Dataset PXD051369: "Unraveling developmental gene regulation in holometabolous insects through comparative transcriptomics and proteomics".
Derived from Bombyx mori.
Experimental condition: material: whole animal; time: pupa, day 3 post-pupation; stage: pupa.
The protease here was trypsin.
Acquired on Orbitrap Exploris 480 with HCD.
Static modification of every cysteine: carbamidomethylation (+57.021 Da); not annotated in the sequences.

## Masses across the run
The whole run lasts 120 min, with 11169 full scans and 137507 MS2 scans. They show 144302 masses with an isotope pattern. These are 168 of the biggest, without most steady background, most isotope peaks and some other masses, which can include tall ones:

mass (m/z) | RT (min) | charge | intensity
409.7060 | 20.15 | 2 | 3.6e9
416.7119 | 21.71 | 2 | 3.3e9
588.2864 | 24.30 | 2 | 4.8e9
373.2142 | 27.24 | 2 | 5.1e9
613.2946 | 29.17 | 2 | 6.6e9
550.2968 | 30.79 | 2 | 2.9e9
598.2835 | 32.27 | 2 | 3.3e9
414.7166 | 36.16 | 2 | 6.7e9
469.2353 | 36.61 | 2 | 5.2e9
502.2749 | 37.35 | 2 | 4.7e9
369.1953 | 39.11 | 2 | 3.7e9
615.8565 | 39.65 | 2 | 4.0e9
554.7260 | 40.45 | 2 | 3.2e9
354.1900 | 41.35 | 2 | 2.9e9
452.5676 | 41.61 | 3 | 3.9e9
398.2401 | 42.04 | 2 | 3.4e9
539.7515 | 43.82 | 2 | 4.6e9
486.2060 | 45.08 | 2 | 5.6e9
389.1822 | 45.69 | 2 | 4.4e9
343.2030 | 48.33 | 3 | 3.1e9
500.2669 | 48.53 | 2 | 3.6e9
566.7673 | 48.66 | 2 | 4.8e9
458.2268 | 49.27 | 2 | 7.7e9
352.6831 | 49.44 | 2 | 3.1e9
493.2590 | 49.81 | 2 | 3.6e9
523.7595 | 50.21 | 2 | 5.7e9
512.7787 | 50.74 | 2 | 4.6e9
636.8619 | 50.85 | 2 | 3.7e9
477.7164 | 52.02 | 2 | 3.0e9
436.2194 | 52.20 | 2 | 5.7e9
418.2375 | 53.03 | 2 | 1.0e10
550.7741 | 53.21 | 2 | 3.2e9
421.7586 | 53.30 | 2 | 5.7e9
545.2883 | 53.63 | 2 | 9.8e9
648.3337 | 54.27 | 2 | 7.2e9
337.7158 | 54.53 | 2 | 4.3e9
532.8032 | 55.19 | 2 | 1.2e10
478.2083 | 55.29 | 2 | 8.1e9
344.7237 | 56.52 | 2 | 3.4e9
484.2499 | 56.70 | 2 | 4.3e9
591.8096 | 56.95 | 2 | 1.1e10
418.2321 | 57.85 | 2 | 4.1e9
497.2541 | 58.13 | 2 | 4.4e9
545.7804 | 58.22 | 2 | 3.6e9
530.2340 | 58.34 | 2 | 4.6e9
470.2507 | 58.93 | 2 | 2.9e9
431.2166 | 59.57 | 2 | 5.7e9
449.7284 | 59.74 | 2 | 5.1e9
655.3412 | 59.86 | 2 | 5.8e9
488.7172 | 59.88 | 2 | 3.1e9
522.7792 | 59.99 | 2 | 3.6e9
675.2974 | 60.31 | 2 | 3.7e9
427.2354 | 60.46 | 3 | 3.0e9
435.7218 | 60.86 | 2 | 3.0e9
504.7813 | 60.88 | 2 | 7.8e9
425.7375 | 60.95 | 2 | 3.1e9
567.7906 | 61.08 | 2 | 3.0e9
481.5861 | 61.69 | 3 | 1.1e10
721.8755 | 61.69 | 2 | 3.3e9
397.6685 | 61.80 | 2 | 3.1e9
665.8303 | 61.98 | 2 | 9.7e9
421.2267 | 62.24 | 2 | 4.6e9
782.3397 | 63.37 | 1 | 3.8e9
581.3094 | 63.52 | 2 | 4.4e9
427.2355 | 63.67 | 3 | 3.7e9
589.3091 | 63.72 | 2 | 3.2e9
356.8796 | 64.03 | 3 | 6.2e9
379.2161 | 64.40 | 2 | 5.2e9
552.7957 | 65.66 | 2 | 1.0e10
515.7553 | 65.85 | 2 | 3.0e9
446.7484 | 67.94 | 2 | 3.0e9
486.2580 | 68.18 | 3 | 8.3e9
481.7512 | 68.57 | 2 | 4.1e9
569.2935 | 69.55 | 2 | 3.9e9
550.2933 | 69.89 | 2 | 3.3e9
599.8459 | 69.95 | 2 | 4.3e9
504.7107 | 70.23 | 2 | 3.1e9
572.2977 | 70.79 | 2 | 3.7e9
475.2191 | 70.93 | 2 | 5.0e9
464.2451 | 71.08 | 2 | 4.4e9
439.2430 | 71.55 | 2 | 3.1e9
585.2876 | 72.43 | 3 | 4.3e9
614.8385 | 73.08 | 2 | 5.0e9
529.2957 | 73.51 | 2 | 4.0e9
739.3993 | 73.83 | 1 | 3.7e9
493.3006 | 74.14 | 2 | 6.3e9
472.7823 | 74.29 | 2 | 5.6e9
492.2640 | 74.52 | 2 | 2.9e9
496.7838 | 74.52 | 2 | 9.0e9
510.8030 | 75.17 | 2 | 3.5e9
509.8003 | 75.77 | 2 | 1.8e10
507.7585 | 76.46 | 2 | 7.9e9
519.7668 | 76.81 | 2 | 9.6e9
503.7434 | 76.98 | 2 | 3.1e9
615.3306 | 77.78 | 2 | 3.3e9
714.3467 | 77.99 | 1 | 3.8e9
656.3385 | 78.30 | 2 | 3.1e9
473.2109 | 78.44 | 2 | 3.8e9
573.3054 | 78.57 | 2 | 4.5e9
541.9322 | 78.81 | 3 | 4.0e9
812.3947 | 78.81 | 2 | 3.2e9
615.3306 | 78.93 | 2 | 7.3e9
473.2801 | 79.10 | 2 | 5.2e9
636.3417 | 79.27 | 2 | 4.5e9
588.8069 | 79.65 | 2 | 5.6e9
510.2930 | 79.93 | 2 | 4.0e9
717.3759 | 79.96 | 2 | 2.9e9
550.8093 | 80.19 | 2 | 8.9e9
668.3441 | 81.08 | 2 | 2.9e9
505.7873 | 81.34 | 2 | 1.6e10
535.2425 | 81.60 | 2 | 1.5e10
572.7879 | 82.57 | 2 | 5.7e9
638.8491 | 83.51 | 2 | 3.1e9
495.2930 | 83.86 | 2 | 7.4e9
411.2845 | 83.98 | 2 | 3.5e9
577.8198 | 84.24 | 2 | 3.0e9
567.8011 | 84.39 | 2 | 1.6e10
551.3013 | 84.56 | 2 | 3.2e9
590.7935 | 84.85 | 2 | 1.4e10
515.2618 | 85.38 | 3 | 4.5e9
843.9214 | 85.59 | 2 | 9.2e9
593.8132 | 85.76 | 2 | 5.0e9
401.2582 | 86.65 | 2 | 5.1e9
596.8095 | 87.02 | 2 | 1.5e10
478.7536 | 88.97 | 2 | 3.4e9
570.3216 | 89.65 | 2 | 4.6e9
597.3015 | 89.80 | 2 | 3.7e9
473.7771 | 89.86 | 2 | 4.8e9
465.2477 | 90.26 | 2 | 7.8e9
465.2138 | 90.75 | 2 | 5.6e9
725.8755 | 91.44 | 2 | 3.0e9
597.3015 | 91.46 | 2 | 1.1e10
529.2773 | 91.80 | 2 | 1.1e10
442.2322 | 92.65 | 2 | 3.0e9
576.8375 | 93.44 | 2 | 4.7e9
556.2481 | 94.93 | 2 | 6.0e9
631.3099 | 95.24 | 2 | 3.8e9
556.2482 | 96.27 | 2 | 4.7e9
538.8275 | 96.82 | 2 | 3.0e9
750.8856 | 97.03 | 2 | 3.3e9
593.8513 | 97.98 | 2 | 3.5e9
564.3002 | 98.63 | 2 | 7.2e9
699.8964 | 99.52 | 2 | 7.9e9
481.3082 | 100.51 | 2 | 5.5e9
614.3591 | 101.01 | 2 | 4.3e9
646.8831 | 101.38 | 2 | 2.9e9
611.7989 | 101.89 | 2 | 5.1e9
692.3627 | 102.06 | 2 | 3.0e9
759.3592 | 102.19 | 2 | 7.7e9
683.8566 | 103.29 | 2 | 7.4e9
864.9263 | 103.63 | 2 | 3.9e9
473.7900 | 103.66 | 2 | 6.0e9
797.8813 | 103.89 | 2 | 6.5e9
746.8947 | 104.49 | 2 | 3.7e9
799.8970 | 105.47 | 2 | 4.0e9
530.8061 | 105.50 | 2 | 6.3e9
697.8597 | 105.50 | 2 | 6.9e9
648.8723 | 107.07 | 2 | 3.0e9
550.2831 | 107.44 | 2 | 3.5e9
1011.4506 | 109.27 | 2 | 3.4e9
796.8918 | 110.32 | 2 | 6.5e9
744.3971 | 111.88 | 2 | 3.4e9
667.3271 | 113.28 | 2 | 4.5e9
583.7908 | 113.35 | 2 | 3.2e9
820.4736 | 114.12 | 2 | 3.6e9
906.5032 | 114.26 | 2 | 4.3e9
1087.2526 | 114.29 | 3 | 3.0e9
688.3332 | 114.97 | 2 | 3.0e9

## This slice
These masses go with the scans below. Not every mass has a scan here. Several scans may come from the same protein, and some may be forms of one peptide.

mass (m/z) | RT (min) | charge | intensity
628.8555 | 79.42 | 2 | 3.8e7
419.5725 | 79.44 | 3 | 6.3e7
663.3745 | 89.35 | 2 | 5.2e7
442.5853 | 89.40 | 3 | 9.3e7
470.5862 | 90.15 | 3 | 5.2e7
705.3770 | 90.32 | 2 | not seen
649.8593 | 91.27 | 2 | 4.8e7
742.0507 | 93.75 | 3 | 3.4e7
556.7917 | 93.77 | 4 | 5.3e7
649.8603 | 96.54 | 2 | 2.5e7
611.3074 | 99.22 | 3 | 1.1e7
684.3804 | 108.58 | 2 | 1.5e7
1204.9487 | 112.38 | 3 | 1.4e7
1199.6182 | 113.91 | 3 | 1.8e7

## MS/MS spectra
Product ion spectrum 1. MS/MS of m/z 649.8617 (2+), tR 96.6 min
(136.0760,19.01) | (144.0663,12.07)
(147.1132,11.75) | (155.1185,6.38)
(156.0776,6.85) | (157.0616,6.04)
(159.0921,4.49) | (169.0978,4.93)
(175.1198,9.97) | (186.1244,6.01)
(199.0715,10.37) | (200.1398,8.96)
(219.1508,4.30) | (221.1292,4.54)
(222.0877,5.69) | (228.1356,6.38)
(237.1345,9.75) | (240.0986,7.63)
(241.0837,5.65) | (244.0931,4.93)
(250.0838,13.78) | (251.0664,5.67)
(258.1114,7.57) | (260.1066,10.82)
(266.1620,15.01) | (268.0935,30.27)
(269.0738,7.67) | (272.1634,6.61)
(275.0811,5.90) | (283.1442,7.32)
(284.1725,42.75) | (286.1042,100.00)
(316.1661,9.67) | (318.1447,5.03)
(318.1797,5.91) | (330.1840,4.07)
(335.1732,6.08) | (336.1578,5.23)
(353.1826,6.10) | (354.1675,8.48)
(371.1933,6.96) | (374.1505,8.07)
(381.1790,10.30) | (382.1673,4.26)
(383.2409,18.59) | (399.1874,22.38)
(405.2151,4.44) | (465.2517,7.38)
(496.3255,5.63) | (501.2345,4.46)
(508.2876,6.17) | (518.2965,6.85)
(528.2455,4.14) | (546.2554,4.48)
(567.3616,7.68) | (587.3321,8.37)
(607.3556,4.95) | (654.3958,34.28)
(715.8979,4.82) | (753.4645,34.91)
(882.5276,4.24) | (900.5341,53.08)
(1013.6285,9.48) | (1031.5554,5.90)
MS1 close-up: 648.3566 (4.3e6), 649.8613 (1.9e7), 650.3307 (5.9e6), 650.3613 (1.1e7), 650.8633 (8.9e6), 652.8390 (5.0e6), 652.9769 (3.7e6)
Likeliest peptide: (+42.01)-ENIFVSAIVHK (confidence 75%); else anything else (confidence 25%)
Protein: Serpin-5 (692688, Q6Q2D5), if the peptide is right
Identified fragments: 147.1132 (y1) | 284.1725 (y2) | 383.2409 (y3) | 496.3255 (y4) | 567.3616 (y5) | 654.3958 (y6) | 753.4645 (y7) | 900.5341 (y8) | 286.1042 (b2) | 399.1874 (b3) | 546.2554 (b4) | 266.1620 (y2-H2O) | 882.5276 (y8-H2O) | 268.0935 (b2-H2O) | 381.1790 (b3-H2O) | 528.2455 (b4-H2O) | 144.0663 (a1) | 258.1114 (a2) | 371.1933 (a3) | 200.1398 (int(NI-CO)) | 228.1356 (int(NI)) | 237.1345 (int(VH)) | 272.1634 (int(SAI)) | 405.2151 (int(FVSA))

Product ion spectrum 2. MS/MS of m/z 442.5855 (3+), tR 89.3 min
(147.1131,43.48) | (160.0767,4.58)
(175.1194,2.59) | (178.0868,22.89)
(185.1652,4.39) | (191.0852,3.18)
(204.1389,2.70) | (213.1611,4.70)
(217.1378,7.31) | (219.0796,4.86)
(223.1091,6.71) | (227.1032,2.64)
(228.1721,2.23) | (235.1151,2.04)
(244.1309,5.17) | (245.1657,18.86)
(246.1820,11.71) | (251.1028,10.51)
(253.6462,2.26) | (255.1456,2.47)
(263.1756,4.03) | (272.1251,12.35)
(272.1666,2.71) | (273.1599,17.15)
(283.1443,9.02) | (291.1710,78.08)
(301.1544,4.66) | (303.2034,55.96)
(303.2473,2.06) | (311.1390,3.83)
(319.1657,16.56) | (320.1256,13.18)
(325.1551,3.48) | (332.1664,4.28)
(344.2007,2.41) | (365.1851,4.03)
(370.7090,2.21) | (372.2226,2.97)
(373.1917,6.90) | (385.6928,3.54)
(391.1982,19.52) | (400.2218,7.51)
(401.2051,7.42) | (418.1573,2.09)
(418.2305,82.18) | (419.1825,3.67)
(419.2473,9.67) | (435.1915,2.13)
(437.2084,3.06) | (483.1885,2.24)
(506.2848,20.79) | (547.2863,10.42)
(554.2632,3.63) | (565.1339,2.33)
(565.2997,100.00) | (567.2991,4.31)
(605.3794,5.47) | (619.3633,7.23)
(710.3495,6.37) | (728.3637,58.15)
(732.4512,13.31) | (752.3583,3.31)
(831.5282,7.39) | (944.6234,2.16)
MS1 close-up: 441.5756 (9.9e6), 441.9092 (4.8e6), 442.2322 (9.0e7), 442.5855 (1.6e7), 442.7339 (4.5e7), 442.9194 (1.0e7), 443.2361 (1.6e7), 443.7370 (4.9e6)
Likeliest peptide: YSMLVILPHPR (confidence 90%)
Protein: Serpin-5 (692688, Q6Q2D5)
Identified fragments: 175.1194 (y1) | 506.2848 (y4) | 253.6462 (y4++) | 619.3633 (y5) | 732.4512 (y6) | 831.5282 (y7) | 251.1028 (b2) | 255.1456 (y2-NH3) | 223.1091 (a2)

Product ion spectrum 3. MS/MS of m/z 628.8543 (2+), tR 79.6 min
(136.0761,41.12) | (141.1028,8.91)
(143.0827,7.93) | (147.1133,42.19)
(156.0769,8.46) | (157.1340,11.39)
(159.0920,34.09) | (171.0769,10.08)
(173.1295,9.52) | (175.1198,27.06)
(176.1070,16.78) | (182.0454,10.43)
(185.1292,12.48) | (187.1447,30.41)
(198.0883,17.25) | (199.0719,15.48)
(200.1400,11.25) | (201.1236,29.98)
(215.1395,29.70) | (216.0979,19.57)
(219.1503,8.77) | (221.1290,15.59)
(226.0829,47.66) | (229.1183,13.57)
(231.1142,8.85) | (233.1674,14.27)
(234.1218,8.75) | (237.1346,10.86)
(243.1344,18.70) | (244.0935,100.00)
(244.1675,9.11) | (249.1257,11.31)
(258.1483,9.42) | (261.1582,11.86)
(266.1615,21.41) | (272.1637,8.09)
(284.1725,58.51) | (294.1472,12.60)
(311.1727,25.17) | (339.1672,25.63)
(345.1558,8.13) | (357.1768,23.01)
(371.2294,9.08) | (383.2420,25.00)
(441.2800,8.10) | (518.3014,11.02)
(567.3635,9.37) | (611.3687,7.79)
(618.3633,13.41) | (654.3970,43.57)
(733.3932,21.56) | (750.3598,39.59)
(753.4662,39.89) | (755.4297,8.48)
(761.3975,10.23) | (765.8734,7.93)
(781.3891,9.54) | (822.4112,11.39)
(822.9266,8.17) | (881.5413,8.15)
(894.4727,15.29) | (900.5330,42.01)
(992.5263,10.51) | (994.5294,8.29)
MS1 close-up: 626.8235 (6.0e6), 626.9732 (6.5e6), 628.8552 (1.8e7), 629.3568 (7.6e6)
Likeliest peptide: ENIFVSAIVHK (confidence 99%)
Protein: Serpin-5 (692688, Q6Q2D5)
Identified fragments: 147.1133 (y1) | 284.1725 (y2) | 383.2420 (y3) | 567.3635 (y5) | 654.3970 (y6) | 753.4662 (y7) | 900.5330 (y8) | 244.0935 (b2) | 357.1768 (b3) | 266.1615 (y2-H2O) | 226.0829 (b2-H2O) | 339.1672 (b3-H2O) | 216.0979 (a2) | 272.1637 (int(SAI)) | 371.2294 (int(VSAI))

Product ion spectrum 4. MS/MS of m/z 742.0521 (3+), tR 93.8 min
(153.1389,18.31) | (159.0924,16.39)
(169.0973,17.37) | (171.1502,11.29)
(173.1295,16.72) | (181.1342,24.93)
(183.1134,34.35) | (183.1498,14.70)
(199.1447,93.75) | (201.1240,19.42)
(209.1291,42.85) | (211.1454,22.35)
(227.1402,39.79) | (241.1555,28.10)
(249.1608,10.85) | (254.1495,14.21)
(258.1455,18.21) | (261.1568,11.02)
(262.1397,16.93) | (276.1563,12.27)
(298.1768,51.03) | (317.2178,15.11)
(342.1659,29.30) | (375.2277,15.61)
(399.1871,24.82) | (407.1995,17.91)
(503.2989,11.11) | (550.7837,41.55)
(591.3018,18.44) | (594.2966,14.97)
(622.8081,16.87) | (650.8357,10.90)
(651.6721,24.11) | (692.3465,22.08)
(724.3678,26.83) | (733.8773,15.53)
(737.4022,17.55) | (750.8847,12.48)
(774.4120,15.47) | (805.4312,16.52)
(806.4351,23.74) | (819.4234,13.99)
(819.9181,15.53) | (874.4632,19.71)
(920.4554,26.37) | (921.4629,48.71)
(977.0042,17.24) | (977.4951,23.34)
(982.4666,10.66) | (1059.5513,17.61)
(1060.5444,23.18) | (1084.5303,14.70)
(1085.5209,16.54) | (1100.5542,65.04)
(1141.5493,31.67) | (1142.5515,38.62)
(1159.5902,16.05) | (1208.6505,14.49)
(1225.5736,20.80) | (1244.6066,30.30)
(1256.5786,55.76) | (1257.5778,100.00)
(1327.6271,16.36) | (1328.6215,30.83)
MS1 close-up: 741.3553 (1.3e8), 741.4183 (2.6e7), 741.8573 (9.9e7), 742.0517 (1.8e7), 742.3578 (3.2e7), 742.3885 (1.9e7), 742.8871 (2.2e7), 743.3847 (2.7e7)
Likeliest peptide: ISAPAFHANRPFVYFVMEK (confidence 90%)
Protein: Serpin-5 (692688, Q6Q2D5)
Identified fragments: 276.1563 (y2) | 407.1995 (y3) | 1159.5902 (y9) | 750.8847 (y12++) | 819.4234 (y13++) | 977.0042 (y16++) | 651.6721 (y16+++) | 201.1240 (b2) | 724.3678 (b7) | 258.1455 (y2-H2O) | 1142.5515 (y9-NH3) | 183.1134 (b2-H2O) | 254.1495 (b3-H2O) | 173.1295 (a2) | 819.9181 (y13++ M+1)

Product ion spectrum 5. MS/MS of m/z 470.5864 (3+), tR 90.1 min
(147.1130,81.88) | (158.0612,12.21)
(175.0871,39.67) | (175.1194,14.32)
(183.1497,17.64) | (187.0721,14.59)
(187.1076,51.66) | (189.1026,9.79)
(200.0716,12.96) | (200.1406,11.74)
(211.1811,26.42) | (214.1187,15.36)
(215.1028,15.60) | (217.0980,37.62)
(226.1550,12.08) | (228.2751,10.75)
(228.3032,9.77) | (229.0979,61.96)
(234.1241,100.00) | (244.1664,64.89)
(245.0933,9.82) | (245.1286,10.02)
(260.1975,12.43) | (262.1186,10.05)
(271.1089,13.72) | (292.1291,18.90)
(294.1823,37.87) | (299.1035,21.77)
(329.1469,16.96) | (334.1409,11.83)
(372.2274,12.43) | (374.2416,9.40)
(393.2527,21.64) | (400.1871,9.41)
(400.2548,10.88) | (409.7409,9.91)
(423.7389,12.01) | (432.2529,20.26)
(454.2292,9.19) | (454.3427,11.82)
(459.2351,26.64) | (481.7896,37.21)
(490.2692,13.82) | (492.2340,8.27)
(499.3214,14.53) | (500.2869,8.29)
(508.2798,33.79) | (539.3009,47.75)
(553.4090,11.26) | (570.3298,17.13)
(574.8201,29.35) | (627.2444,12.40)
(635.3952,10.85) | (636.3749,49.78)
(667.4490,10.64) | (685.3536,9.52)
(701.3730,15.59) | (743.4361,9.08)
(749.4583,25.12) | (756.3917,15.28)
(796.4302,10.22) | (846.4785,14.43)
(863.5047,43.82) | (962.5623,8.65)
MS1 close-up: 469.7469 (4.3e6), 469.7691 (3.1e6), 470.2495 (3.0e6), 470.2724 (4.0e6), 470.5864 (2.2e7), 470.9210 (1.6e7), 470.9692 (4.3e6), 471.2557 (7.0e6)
Likeliest peptide: NFADVNLKDVFK (confidence 99%)
Protein: Serpin-5 (692688, Q6Q2D5)
Identified fragments: 147.1130 (y1) | 294.1823 (y2) | 393.2527 (y3) | 508.2798 (y4) | 636.3749 (y5) | 749.4583 (y6) | 863.5047 (y7) | 432.2529 (y7++) | 962.5623 (y8) | 481.7896 (y8++) | 539.3009 (y9++) | 574.8201 (y10++) | 262.1186 (b2) | 490.2692 (y4-H2O) | 846.4785 (y7-NH3) | 423.7389 (y7-NH3++) | 245.0933 (b2-NH3) | 234.1241 (a2) | 187.0721 (int(AD)) | 187.1076 (int(DV-CO)) | 214.1187 (int(VN)) | 215.1028 (int(DV)) | 329.1469 (int(DVN)) | 334.1409 (int(FAD)) | 400.1871 (int(ADVN))

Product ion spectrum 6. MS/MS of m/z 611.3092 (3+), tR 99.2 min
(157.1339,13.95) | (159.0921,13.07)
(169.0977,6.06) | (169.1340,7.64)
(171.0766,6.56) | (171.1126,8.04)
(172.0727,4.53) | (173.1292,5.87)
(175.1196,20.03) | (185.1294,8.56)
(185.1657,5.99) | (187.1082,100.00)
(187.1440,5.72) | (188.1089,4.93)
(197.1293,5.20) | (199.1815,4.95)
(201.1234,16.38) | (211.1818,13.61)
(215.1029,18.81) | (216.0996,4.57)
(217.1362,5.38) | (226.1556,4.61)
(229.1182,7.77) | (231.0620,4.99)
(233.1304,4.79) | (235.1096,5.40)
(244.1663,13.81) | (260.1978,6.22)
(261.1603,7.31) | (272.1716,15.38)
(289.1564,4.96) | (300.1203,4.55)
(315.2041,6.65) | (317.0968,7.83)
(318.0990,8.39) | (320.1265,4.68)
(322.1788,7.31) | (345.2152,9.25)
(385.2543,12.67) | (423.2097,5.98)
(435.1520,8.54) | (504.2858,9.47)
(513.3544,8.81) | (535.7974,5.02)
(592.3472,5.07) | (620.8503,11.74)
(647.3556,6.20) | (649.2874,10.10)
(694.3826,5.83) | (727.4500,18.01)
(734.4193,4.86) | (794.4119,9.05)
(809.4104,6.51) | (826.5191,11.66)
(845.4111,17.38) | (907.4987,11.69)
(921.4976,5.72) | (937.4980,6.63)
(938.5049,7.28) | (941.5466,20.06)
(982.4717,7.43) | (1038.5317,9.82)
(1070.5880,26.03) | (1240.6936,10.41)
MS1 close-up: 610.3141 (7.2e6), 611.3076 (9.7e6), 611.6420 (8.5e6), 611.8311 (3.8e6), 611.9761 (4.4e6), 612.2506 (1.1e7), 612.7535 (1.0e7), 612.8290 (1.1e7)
Likeliest peptide: DVDDFGLEDVDVKLPR (confidence 99%)
Protein: Serpin-5 (692688, Q6Q2D5)
Identified fragments: 175.1196 (y1) | 272.1716 (y2) | 385.2543 (y3) | 513.3544 (y4) | 727.4500 (y6) | 826.5191 (y7) | 941.5466 (y8) | 1070.5880 (y9) | 535.7974 (y9++) | 592.3472 (y10++) | 1240.6936 (y11) | 620.8503 (y11++) | 694.3826 (y12++) | 809.4104 (y14++) | 215.1029 (b2) | 187.1082 (a2) | 171.1126 (int(GL)) | 231.0620 (int(DD)) | 320.1265 (int(DFG)) | 435.1520 (int(DDFG))

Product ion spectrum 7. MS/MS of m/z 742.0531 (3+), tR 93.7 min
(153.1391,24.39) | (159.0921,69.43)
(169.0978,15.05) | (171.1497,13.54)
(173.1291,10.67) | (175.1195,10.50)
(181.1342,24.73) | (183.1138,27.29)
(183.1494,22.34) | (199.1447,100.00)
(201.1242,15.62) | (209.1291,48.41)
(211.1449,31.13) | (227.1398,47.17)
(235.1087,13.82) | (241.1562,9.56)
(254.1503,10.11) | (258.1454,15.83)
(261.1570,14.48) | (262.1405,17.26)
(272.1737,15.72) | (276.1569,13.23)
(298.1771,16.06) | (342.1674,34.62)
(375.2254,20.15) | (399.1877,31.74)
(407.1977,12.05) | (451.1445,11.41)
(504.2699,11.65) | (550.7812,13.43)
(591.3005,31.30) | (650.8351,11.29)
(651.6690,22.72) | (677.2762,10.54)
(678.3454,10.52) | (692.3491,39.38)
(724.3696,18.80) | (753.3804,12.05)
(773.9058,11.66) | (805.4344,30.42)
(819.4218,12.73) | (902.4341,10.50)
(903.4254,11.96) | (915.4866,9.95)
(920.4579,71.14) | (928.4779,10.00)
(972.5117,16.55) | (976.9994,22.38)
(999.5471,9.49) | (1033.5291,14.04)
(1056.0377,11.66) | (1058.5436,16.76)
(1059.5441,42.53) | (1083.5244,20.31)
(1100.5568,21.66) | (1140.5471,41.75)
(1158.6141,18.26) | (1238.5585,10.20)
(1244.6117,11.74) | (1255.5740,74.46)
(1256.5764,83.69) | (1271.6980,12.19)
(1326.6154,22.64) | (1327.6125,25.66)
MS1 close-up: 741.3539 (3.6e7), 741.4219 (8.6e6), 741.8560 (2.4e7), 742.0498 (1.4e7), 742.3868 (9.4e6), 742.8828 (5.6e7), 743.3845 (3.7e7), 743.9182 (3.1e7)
The same precursor as scan 4 and at about the same time. Recurring here: that scan's b2, y2, y3, y13++, y16++ and y16+++.
Likeliest peptide: ISAPAFHANRPFVYFVMEK (confidence 90%)
Protein: Serpin-5 (692688, Q6Q2D5)
Identified fragments: 276.1569 (y2) | 407.1977 (y3) | 819.4218 (y13++) | 928.4779 (y15++) | 976.9994 (y16++) | 651.6690 (y16+++) | 1056.0377 (y18++) | 201.1242 (b2) | 258.1454 (y2-H2O) | 183.1138 (b2-H2O) | 254.1503 (b3-H2O) | 173.1291 (a2)

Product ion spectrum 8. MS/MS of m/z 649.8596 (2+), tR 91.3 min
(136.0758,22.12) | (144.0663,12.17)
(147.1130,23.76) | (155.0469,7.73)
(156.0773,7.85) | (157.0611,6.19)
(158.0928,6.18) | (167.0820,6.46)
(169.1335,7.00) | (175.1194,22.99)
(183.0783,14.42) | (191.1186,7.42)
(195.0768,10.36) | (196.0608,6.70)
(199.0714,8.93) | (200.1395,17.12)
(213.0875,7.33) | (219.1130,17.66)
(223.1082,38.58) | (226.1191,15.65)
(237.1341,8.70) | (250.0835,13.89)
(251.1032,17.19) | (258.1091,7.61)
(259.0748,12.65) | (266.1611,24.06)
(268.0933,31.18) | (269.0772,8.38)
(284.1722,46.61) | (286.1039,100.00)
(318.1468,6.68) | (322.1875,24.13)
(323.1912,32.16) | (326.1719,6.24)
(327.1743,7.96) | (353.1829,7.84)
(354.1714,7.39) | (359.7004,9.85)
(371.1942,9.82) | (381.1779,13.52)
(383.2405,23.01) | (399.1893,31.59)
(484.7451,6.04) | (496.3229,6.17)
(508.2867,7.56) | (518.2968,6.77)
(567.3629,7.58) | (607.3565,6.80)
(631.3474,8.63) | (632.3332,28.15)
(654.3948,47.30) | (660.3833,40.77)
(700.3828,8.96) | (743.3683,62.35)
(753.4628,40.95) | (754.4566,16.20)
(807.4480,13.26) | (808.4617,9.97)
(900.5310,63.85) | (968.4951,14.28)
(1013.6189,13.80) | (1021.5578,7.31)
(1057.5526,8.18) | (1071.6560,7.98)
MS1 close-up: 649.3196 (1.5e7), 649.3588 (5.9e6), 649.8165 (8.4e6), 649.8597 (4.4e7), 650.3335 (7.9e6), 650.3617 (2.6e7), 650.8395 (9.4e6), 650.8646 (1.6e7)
Against scan 3, the neutral mass is about 42.01 Da heavier. The peaks in common include that scan's y1, y2, y3, y5, y6, y7 and y8. Shifted by that mass: scan 3's b2 to 286.1039, b3 to 399.1893.
Likeliest peptide: (+42.01)-ENIFVSAIVHK (confidence 75%); else anything else (confidence 25%)
Protein: Serpin-5 (692688, Q6Q2D5), if the peptide is right
Identified fragments: 147.1130 (y1) | 284.1722 (y2) | 383.2405 (y3) | 496.3229 (y4) | 567.3629 (y5) | 654.3948 (y6) | 753.4628 (y7) | 900.5310 (y8) | 1013.6189 (y9) | 286.1039 (b2) | 399.1893 (b3) | 266.1611 (y2-H2O) | 268.0933 (b2-H2O) | 269.0772 (b2-NH3) | 381.1779 (b3-H2O) | 144.0663 (a1) | 258.1091 (a2) | 371.1942 (a3) | 237.1341 (int(VH))

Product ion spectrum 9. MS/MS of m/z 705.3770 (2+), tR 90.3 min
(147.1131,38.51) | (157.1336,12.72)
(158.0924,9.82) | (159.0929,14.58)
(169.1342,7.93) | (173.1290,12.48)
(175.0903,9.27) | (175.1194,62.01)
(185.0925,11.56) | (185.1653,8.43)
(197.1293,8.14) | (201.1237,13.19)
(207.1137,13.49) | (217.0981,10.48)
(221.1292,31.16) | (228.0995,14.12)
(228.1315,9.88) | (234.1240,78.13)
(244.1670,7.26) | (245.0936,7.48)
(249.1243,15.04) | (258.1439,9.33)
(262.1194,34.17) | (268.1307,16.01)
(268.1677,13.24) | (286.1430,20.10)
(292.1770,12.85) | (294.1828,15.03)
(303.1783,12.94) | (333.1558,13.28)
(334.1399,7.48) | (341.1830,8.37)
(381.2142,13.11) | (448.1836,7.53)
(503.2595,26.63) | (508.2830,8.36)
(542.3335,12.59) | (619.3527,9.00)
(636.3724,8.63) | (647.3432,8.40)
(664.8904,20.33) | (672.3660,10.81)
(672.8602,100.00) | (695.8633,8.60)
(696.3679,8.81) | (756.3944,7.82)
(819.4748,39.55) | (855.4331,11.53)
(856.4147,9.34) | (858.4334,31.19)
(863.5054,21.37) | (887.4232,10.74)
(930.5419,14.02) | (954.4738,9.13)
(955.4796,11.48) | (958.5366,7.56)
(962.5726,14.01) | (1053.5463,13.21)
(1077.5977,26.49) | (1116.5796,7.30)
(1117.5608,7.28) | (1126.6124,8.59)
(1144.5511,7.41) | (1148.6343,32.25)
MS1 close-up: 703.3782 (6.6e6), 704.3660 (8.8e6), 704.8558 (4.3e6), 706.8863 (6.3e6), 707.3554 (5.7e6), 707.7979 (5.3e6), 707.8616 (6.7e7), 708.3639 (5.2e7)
The same neutral mass as scan 5, in a different charge state and at about the same time. Recurring here: that scan's b2, y1, y2, y4, y5, y7 and y8.
Likeliest peptide: NFADVNLKDVFK (confidence 99%)
Protein: Serpin-5 (692688, Q6Q2D5)
Identified fragments: 147.1131 (y1) | 294.1828 (y2) | 508.2830 (y4) | 636.3724 (y5) | 863.5054 (y7) | 962.5726 (y8) | 1077.5977 (y9) | 1148.6343 (y10) | 262.1194 (b2) | 333.1558 (b3) | 448.1836 (b4) | 1116.5796 (b10) | 619.3527 (y5-NH3) | 245.0936 (b2-NH3) | 234.1240 (a2) | 696.3679 (precursor-H2O++) | 286.1430 (int(ADV)) | 334.1399 (int(FAD))

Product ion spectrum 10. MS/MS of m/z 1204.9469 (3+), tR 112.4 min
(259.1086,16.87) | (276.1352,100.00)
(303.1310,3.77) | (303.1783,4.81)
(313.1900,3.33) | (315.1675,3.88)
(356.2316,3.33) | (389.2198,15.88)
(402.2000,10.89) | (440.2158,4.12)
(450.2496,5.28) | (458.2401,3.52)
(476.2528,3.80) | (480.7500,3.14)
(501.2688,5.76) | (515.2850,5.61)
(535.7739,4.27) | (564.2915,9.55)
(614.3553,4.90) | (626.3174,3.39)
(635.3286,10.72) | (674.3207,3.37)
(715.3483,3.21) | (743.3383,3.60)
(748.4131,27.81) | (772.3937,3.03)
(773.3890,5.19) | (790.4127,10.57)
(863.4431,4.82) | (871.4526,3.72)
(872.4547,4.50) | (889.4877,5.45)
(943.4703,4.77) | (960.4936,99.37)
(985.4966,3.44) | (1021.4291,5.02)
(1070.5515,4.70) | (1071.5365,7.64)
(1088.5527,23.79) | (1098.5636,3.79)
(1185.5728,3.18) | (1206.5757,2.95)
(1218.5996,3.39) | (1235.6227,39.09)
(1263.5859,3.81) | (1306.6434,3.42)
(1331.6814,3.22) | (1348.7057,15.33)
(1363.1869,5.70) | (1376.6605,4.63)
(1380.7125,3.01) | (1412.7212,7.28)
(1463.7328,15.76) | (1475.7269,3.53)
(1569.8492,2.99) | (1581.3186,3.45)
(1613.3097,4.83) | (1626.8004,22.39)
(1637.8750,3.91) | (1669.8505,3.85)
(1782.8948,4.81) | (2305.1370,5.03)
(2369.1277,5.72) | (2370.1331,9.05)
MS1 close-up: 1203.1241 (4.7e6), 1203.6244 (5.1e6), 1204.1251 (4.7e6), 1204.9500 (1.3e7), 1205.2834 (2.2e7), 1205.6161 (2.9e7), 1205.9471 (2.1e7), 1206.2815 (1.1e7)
Likeliest peptide: FQISTNVVLNKPLNDM(+15.99)GVYDIFQPDLANFQR (confidence 99%)
Protein: Serpin-5 (692688, Q6Q2D5)
Identified fragments: 303.1783 (y2) | 450.2496 (y3) | 564.2915 (y4) | 635.3286 (y5) | 748.4131 (y6) | 863.4431 (y7) | 960.4936 (y8) | 480.7500 (y8++) | 1088.5527 (y9) | 1235.6227 (y10) | 1348.7057 (y11) | 1463.7328 (y12) | 1626.8004 (y13) | 1782.8948 (y15) | 2369.1277 (y20) | 276.1352 (b2) | 389.2198 (b3) | 476.2528 (b4) | 790.4127 (b7) | 889.4877 (b8) | 943.4703 (y8-NH3) | 1070.5515 (y9-H2O) | 535.7739 (y9-H2O++) | 1218.5996 (y10-NH3) | 1331.6814 (y11-NH3) | 2305.1370 (y20-CH4SO) | 259.1086 (b2-NH3) | 458.2401 (b4-H2O) | 674.3207 (b6-NH3) | 773.3890 (b7-NH3) | 872.4547 (b8-NH3) | 303.1310 (int(STN)) | 313.1900 (int(NVV)) | 315.1675 (int(TNV)) | 356.2316 (int(LNK)) | 402.2000 (int(STNV)) | 440.2158 (int(PLND)) | 2370.1331 (y20 M+1)

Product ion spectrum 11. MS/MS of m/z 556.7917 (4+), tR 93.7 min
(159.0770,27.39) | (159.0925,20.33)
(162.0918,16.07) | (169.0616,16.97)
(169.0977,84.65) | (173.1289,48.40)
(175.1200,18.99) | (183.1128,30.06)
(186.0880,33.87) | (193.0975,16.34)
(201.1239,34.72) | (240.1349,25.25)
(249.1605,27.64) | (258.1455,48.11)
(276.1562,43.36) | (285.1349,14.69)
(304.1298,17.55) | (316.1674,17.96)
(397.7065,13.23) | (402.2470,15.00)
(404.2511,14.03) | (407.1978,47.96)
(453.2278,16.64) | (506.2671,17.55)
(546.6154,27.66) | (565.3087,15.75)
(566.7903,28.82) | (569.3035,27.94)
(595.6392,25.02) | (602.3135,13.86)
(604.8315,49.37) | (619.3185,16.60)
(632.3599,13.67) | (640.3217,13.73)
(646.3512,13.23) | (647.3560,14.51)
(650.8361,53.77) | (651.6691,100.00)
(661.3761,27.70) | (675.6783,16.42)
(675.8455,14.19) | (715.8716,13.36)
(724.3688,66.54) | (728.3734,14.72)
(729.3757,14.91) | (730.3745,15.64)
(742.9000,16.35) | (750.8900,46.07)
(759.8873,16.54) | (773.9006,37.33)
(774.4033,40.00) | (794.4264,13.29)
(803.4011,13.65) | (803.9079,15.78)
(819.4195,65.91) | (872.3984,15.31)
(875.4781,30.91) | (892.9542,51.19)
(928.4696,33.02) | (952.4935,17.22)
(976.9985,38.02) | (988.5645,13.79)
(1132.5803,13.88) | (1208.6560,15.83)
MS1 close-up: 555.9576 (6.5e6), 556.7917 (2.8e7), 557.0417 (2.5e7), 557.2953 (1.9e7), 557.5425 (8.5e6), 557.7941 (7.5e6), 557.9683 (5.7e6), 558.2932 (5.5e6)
The same neutral mass as scan 7, in a different charge state and at about the same time. The peaks in common include that scan's b2, y2, y3, y13++, y15++, y16++ and y16+++.
Likeliest peptide: ISAPAFHANRPFVYFVMEK (confidence 99%)
Protein: Serpin-5 (692688, Q6Q2D5)
Identified fragments: 276.1562 (y2) | 407.1978 (y3) | 506.2671 (y4) | 750.8900 (y12++) | 819.4195 (y13++) | 546.6154 (y13+++) | 892.9542 (y14++) | 595.6392 (y14+++) | 928.4696 (y15++) | 619.3185 (y15+++) | 976.9985 (y16++) | 651.6691 (y16+++) | 201.1239 (b2) | 258.1455 (y2-H2O) | 183.1128 (b2-H2O) | 173.1289 (a2) | 159.0770 (int(SA)) | 169.0977 (int(AP)) | 186.0880 (int(AN)) | 240.1349 (int(APA)) | 285.1349 (int(FH)) | 316.1674 (int(PAF)) | 453.2278 (int(PAFH))

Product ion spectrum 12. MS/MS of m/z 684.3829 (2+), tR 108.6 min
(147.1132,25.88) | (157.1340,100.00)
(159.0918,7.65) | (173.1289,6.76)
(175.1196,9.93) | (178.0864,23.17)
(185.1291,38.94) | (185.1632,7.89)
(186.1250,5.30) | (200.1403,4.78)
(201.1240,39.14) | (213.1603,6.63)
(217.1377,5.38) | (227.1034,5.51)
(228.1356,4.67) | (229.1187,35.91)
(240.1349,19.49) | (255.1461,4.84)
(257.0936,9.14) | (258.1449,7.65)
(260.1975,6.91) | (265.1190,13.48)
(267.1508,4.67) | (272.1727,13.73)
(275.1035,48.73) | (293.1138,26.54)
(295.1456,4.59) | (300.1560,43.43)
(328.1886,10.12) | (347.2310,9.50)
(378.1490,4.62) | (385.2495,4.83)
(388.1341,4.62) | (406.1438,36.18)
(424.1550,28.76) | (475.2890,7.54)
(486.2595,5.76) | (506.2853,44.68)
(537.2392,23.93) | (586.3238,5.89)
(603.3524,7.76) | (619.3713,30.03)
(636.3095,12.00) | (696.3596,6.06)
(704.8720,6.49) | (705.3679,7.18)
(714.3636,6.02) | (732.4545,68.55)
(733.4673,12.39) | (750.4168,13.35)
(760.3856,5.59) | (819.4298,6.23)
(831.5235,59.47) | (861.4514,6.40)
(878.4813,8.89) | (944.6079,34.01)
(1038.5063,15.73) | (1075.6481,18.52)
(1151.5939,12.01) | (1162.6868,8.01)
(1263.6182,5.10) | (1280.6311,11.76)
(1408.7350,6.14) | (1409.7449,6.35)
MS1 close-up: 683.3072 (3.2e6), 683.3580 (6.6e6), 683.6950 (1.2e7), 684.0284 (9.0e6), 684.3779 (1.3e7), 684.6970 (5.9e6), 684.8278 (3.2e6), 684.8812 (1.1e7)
Relative to scan 2, this peptide measures about 42.02 Da heavier. Recurring here: scan 2's y1, y4, y5, y6 and y7. Shifted by that mass: that scan's b2 to 293.1138.
Likeliest peptide: (+42.01)-YSMLVILPHPR (confidence 85%); else anything else (confidence 15%)
Protein: Serpin-5 (692688, Q6Q2D5)
Identified fragments: 175.1196 (y1) | 272.1727 (y2) | 506.2853 (y4) | 619.3713 (y5) | 732.4545 (y6) | 831.5235 (y7) | 944.6079 (y8) | 1075.6481 (y9) | 1162.6868 (y10) | 293.1138 (b2) | 424.1550 (b3) | 537.2392 (b4) | 636.3095 (b5) | 255.1461 (y2-NH3) | 275.1035 (b2-H2O) | 406.1438 (b3-H2O) | 178.0864 (a1) | 265.1190 (a2) | 213.1603 (int(LV))

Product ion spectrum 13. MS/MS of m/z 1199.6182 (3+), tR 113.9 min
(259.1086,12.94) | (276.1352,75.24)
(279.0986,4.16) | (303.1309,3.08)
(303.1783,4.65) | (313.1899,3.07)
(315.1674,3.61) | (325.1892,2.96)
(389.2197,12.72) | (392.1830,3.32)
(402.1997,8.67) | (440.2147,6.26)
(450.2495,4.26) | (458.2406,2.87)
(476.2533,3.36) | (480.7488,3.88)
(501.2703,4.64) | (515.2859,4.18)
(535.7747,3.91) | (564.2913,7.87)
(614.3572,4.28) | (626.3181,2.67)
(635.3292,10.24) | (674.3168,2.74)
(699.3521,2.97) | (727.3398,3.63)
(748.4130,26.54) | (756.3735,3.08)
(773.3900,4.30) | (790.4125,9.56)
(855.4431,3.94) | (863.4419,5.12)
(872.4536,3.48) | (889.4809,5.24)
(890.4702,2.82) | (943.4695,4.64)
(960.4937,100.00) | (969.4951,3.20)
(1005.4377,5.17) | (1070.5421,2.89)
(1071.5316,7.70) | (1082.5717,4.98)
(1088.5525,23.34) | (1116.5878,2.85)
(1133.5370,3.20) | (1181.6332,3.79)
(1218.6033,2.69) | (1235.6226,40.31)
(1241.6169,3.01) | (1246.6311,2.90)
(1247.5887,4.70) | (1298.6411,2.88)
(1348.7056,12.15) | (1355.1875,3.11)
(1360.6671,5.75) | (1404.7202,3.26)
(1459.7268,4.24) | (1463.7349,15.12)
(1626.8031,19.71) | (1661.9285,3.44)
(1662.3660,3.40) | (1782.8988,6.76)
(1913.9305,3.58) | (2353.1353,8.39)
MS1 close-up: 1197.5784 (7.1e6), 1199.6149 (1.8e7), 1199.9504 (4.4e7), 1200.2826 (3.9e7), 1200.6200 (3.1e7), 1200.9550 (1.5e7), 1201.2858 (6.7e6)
Relative to scan 10, this peptide measures about 15.99 Da lighter. Recurring here: scan 10's y8, y8++, y9, y10, y11, y12, y13 and y15. Shifted by that mass: scan 10's y20 to 2353.1353.
Likeliest peptide: FQISTNVVLNKPLNDMGVYDIFQPDLANFQR (confidence 99%)
Protein: Serpin-5 (692688, Q6Q2D5)
Identified fragments: 303.1783 (y2) | 450.2495 (y3) | 564.2913 (y4) | 635.3292 (y5) | 748.4130 (y6) | 863.4419 (y7) | 960.4937 (y8) | 480.7488 (y8++) | 1088.5525 (y9) | 1235.6226 (y10) | 1348.7056 (y11) | 1463.7349 (y12) | 1626.8031 (y13) | 1782.8988 (y15) | 1913.9305 (y16) | 2353.1353 (y20) | 276.1352 (b2) | 389.2197 (b3) | 476.2533 (b4) | 790.4125 (b7) | 889.4809 (b8) | 943.4695 (y8-NH3) | 1070.5421 (y9-H2O) | 1071.5316 (y9-NH3) | 535.7747 (y9-H2O++) | 1218.6033 (y10-NH3) | 259.1086 (b2-NH3) | 458.2406 (b4-H2O) | 674.3168 (b6-NH3) | 773.3900 (b7-NH3) | 872.4536 (b8-NH3) | 1246.6311 (b22-NH3++) | 279.0986 (int(YD)) | 303.1309 (int(STN)) | 313.1899 (int(NVV)) | 315.1674 (int(TNV)) | 325.1892 (int(PLN)) | 392.1830 (int(YDI)) | 402.1997 (int(STNV)) | 440.2147 (int(PLND))

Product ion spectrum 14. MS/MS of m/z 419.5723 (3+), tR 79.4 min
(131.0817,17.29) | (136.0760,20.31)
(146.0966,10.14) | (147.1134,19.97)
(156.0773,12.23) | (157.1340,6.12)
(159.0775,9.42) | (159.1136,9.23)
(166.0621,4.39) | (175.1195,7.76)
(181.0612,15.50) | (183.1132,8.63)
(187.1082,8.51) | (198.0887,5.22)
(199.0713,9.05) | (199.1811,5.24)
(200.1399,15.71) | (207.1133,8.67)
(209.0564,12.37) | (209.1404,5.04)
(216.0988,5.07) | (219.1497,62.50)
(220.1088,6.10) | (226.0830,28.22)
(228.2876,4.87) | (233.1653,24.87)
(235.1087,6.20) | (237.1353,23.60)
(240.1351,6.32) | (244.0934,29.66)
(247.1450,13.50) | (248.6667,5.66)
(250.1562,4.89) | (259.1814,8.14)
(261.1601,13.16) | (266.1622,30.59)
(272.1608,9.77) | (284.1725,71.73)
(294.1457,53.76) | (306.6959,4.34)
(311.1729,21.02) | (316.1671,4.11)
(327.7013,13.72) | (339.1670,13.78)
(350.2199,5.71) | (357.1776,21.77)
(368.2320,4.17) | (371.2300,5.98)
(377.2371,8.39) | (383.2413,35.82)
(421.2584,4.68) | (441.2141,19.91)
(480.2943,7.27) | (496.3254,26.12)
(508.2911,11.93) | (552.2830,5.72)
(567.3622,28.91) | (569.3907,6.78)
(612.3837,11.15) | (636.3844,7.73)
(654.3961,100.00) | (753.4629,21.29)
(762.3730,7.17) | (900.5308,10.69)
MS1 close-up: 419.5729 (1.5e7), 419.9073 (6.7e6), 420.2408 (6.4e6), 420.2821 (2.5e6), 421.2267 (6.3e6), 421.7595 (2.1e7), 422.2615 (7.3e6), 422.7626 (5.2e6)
The same neutral mass as scan 3, at another charge and at about the same time. Recurring here: scan 3's b3, y1, y2, y3, y5, y6, y7 and y8.
Likeliest peptide: ENIFVSAIVHK (confidence 99%)
Protein: Serpin-5 (692688, Q6Q2D5)
Identified fragments: 147.1134 (y1) | 284.1725 (y2) | 383.2413 (y3) | 496.3254 (y4) | 248.6667 (y4++) | 567.3622 (y5) | 654.3961 (y6) | 327.7013 (y6++) | 753.4629 (y7) | 377.2371 (y7++) | 900.5308 (y8) | 244.0934 (b2) | 357.1776 (b3) | 266.1622 (y2-H2O) | 636.3844 (y6-H2O) | 368.2320 (y7-H2O++) | 226.0830 (b2-H2O) | 339.1670 (b3-H2O) | 216.0988 (a2) | 131.0817 (int(SA-CO)) | 159.0775 (int(SA)) | 159.1136 (int(VS-CO)) | 187.1082 (int(VS)) | 209.1404 (int(VH-CO)) | 219.1497 (int(FV-CO)) | 233.1653 (int(IF-CO)) | 237.1353 (int(VH)) | 247.1450 (int(FV)) | 261.1601 (int(IF)) | 272.1608 (int(SAI)) | 350.2199 (int(IVH)) | 371.2300 (int(VSAI)) | 421.2584 (int(AIVH))

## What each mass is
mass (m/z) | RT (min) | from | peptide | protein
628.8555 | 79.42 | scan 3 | ENIFVSAIVHK | Serpin-5 (Q6Q2D5)
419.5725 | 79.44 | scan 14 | ENIFVSAIVHK | Serpin-5 (Q6Q2D5)
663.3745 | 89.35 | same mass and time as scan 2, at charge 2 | YSMLVILPHPR | Serpin-5 (Q6Q2D5)
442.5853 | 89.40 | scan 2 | YSMLVILPHPR | Serpin-5 (Q6Q2D5)
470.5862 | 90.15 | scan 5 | NFADVNLKDVFK | Serpin-5 (Q6Q2D5)
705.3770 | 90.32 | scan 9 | NFADVNLKDVFK | Serpin-5 (Q6Q2D5)
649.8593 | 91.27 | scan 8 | (+42.01)-ENIFVSAIVHK (uncertain) | Serpin-5 (Q6Q2D5), if the peptide is right
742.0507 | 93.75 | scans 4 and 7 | ISAPAFHANRPFVYFVMEK | Serpin-5 (Q6Q2D5)
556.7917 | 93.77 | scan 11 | ISAPAFHANRPFVYFVMEK | Serpin-5 (Q6Q2D5)
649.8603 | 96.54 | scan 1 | (+42.01)-ENIFVSAIVHK (uncertain) | Serpin-5 (Q6Q2D5), if the peptide is right
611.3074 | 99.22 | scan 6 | DVDDFGLEDVDVKLPR | Serpin-5 (Q6Q2D5)
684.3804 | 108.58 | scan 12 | (+42.01)-YSMLVILPHPR | Serpin-5 (Q6Q2D5)
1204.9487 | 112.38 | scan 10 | FQISTNVVLNKPLNDM(+15.99)GVYDIFQPDLANFQR | Serpin-5 (Q6Q2D5)
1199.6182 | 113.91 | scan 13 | FQISTNVVLNKPLNDMGVYDIFQPDLANFQR | Serpin-5 (Q6Q2D5)

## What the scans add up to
- Scans 2, 3, 4, 5, 6, 7, 9, 10, 11, 12, 13 and 14: 6 peptides of Serpin-5 (692688, Q6Q2D5). These scans cover residues 241-251, 260-271, 276-322, 326-336 and 360-378 of its 395 residues. Scans 1 and 8 may belong here too.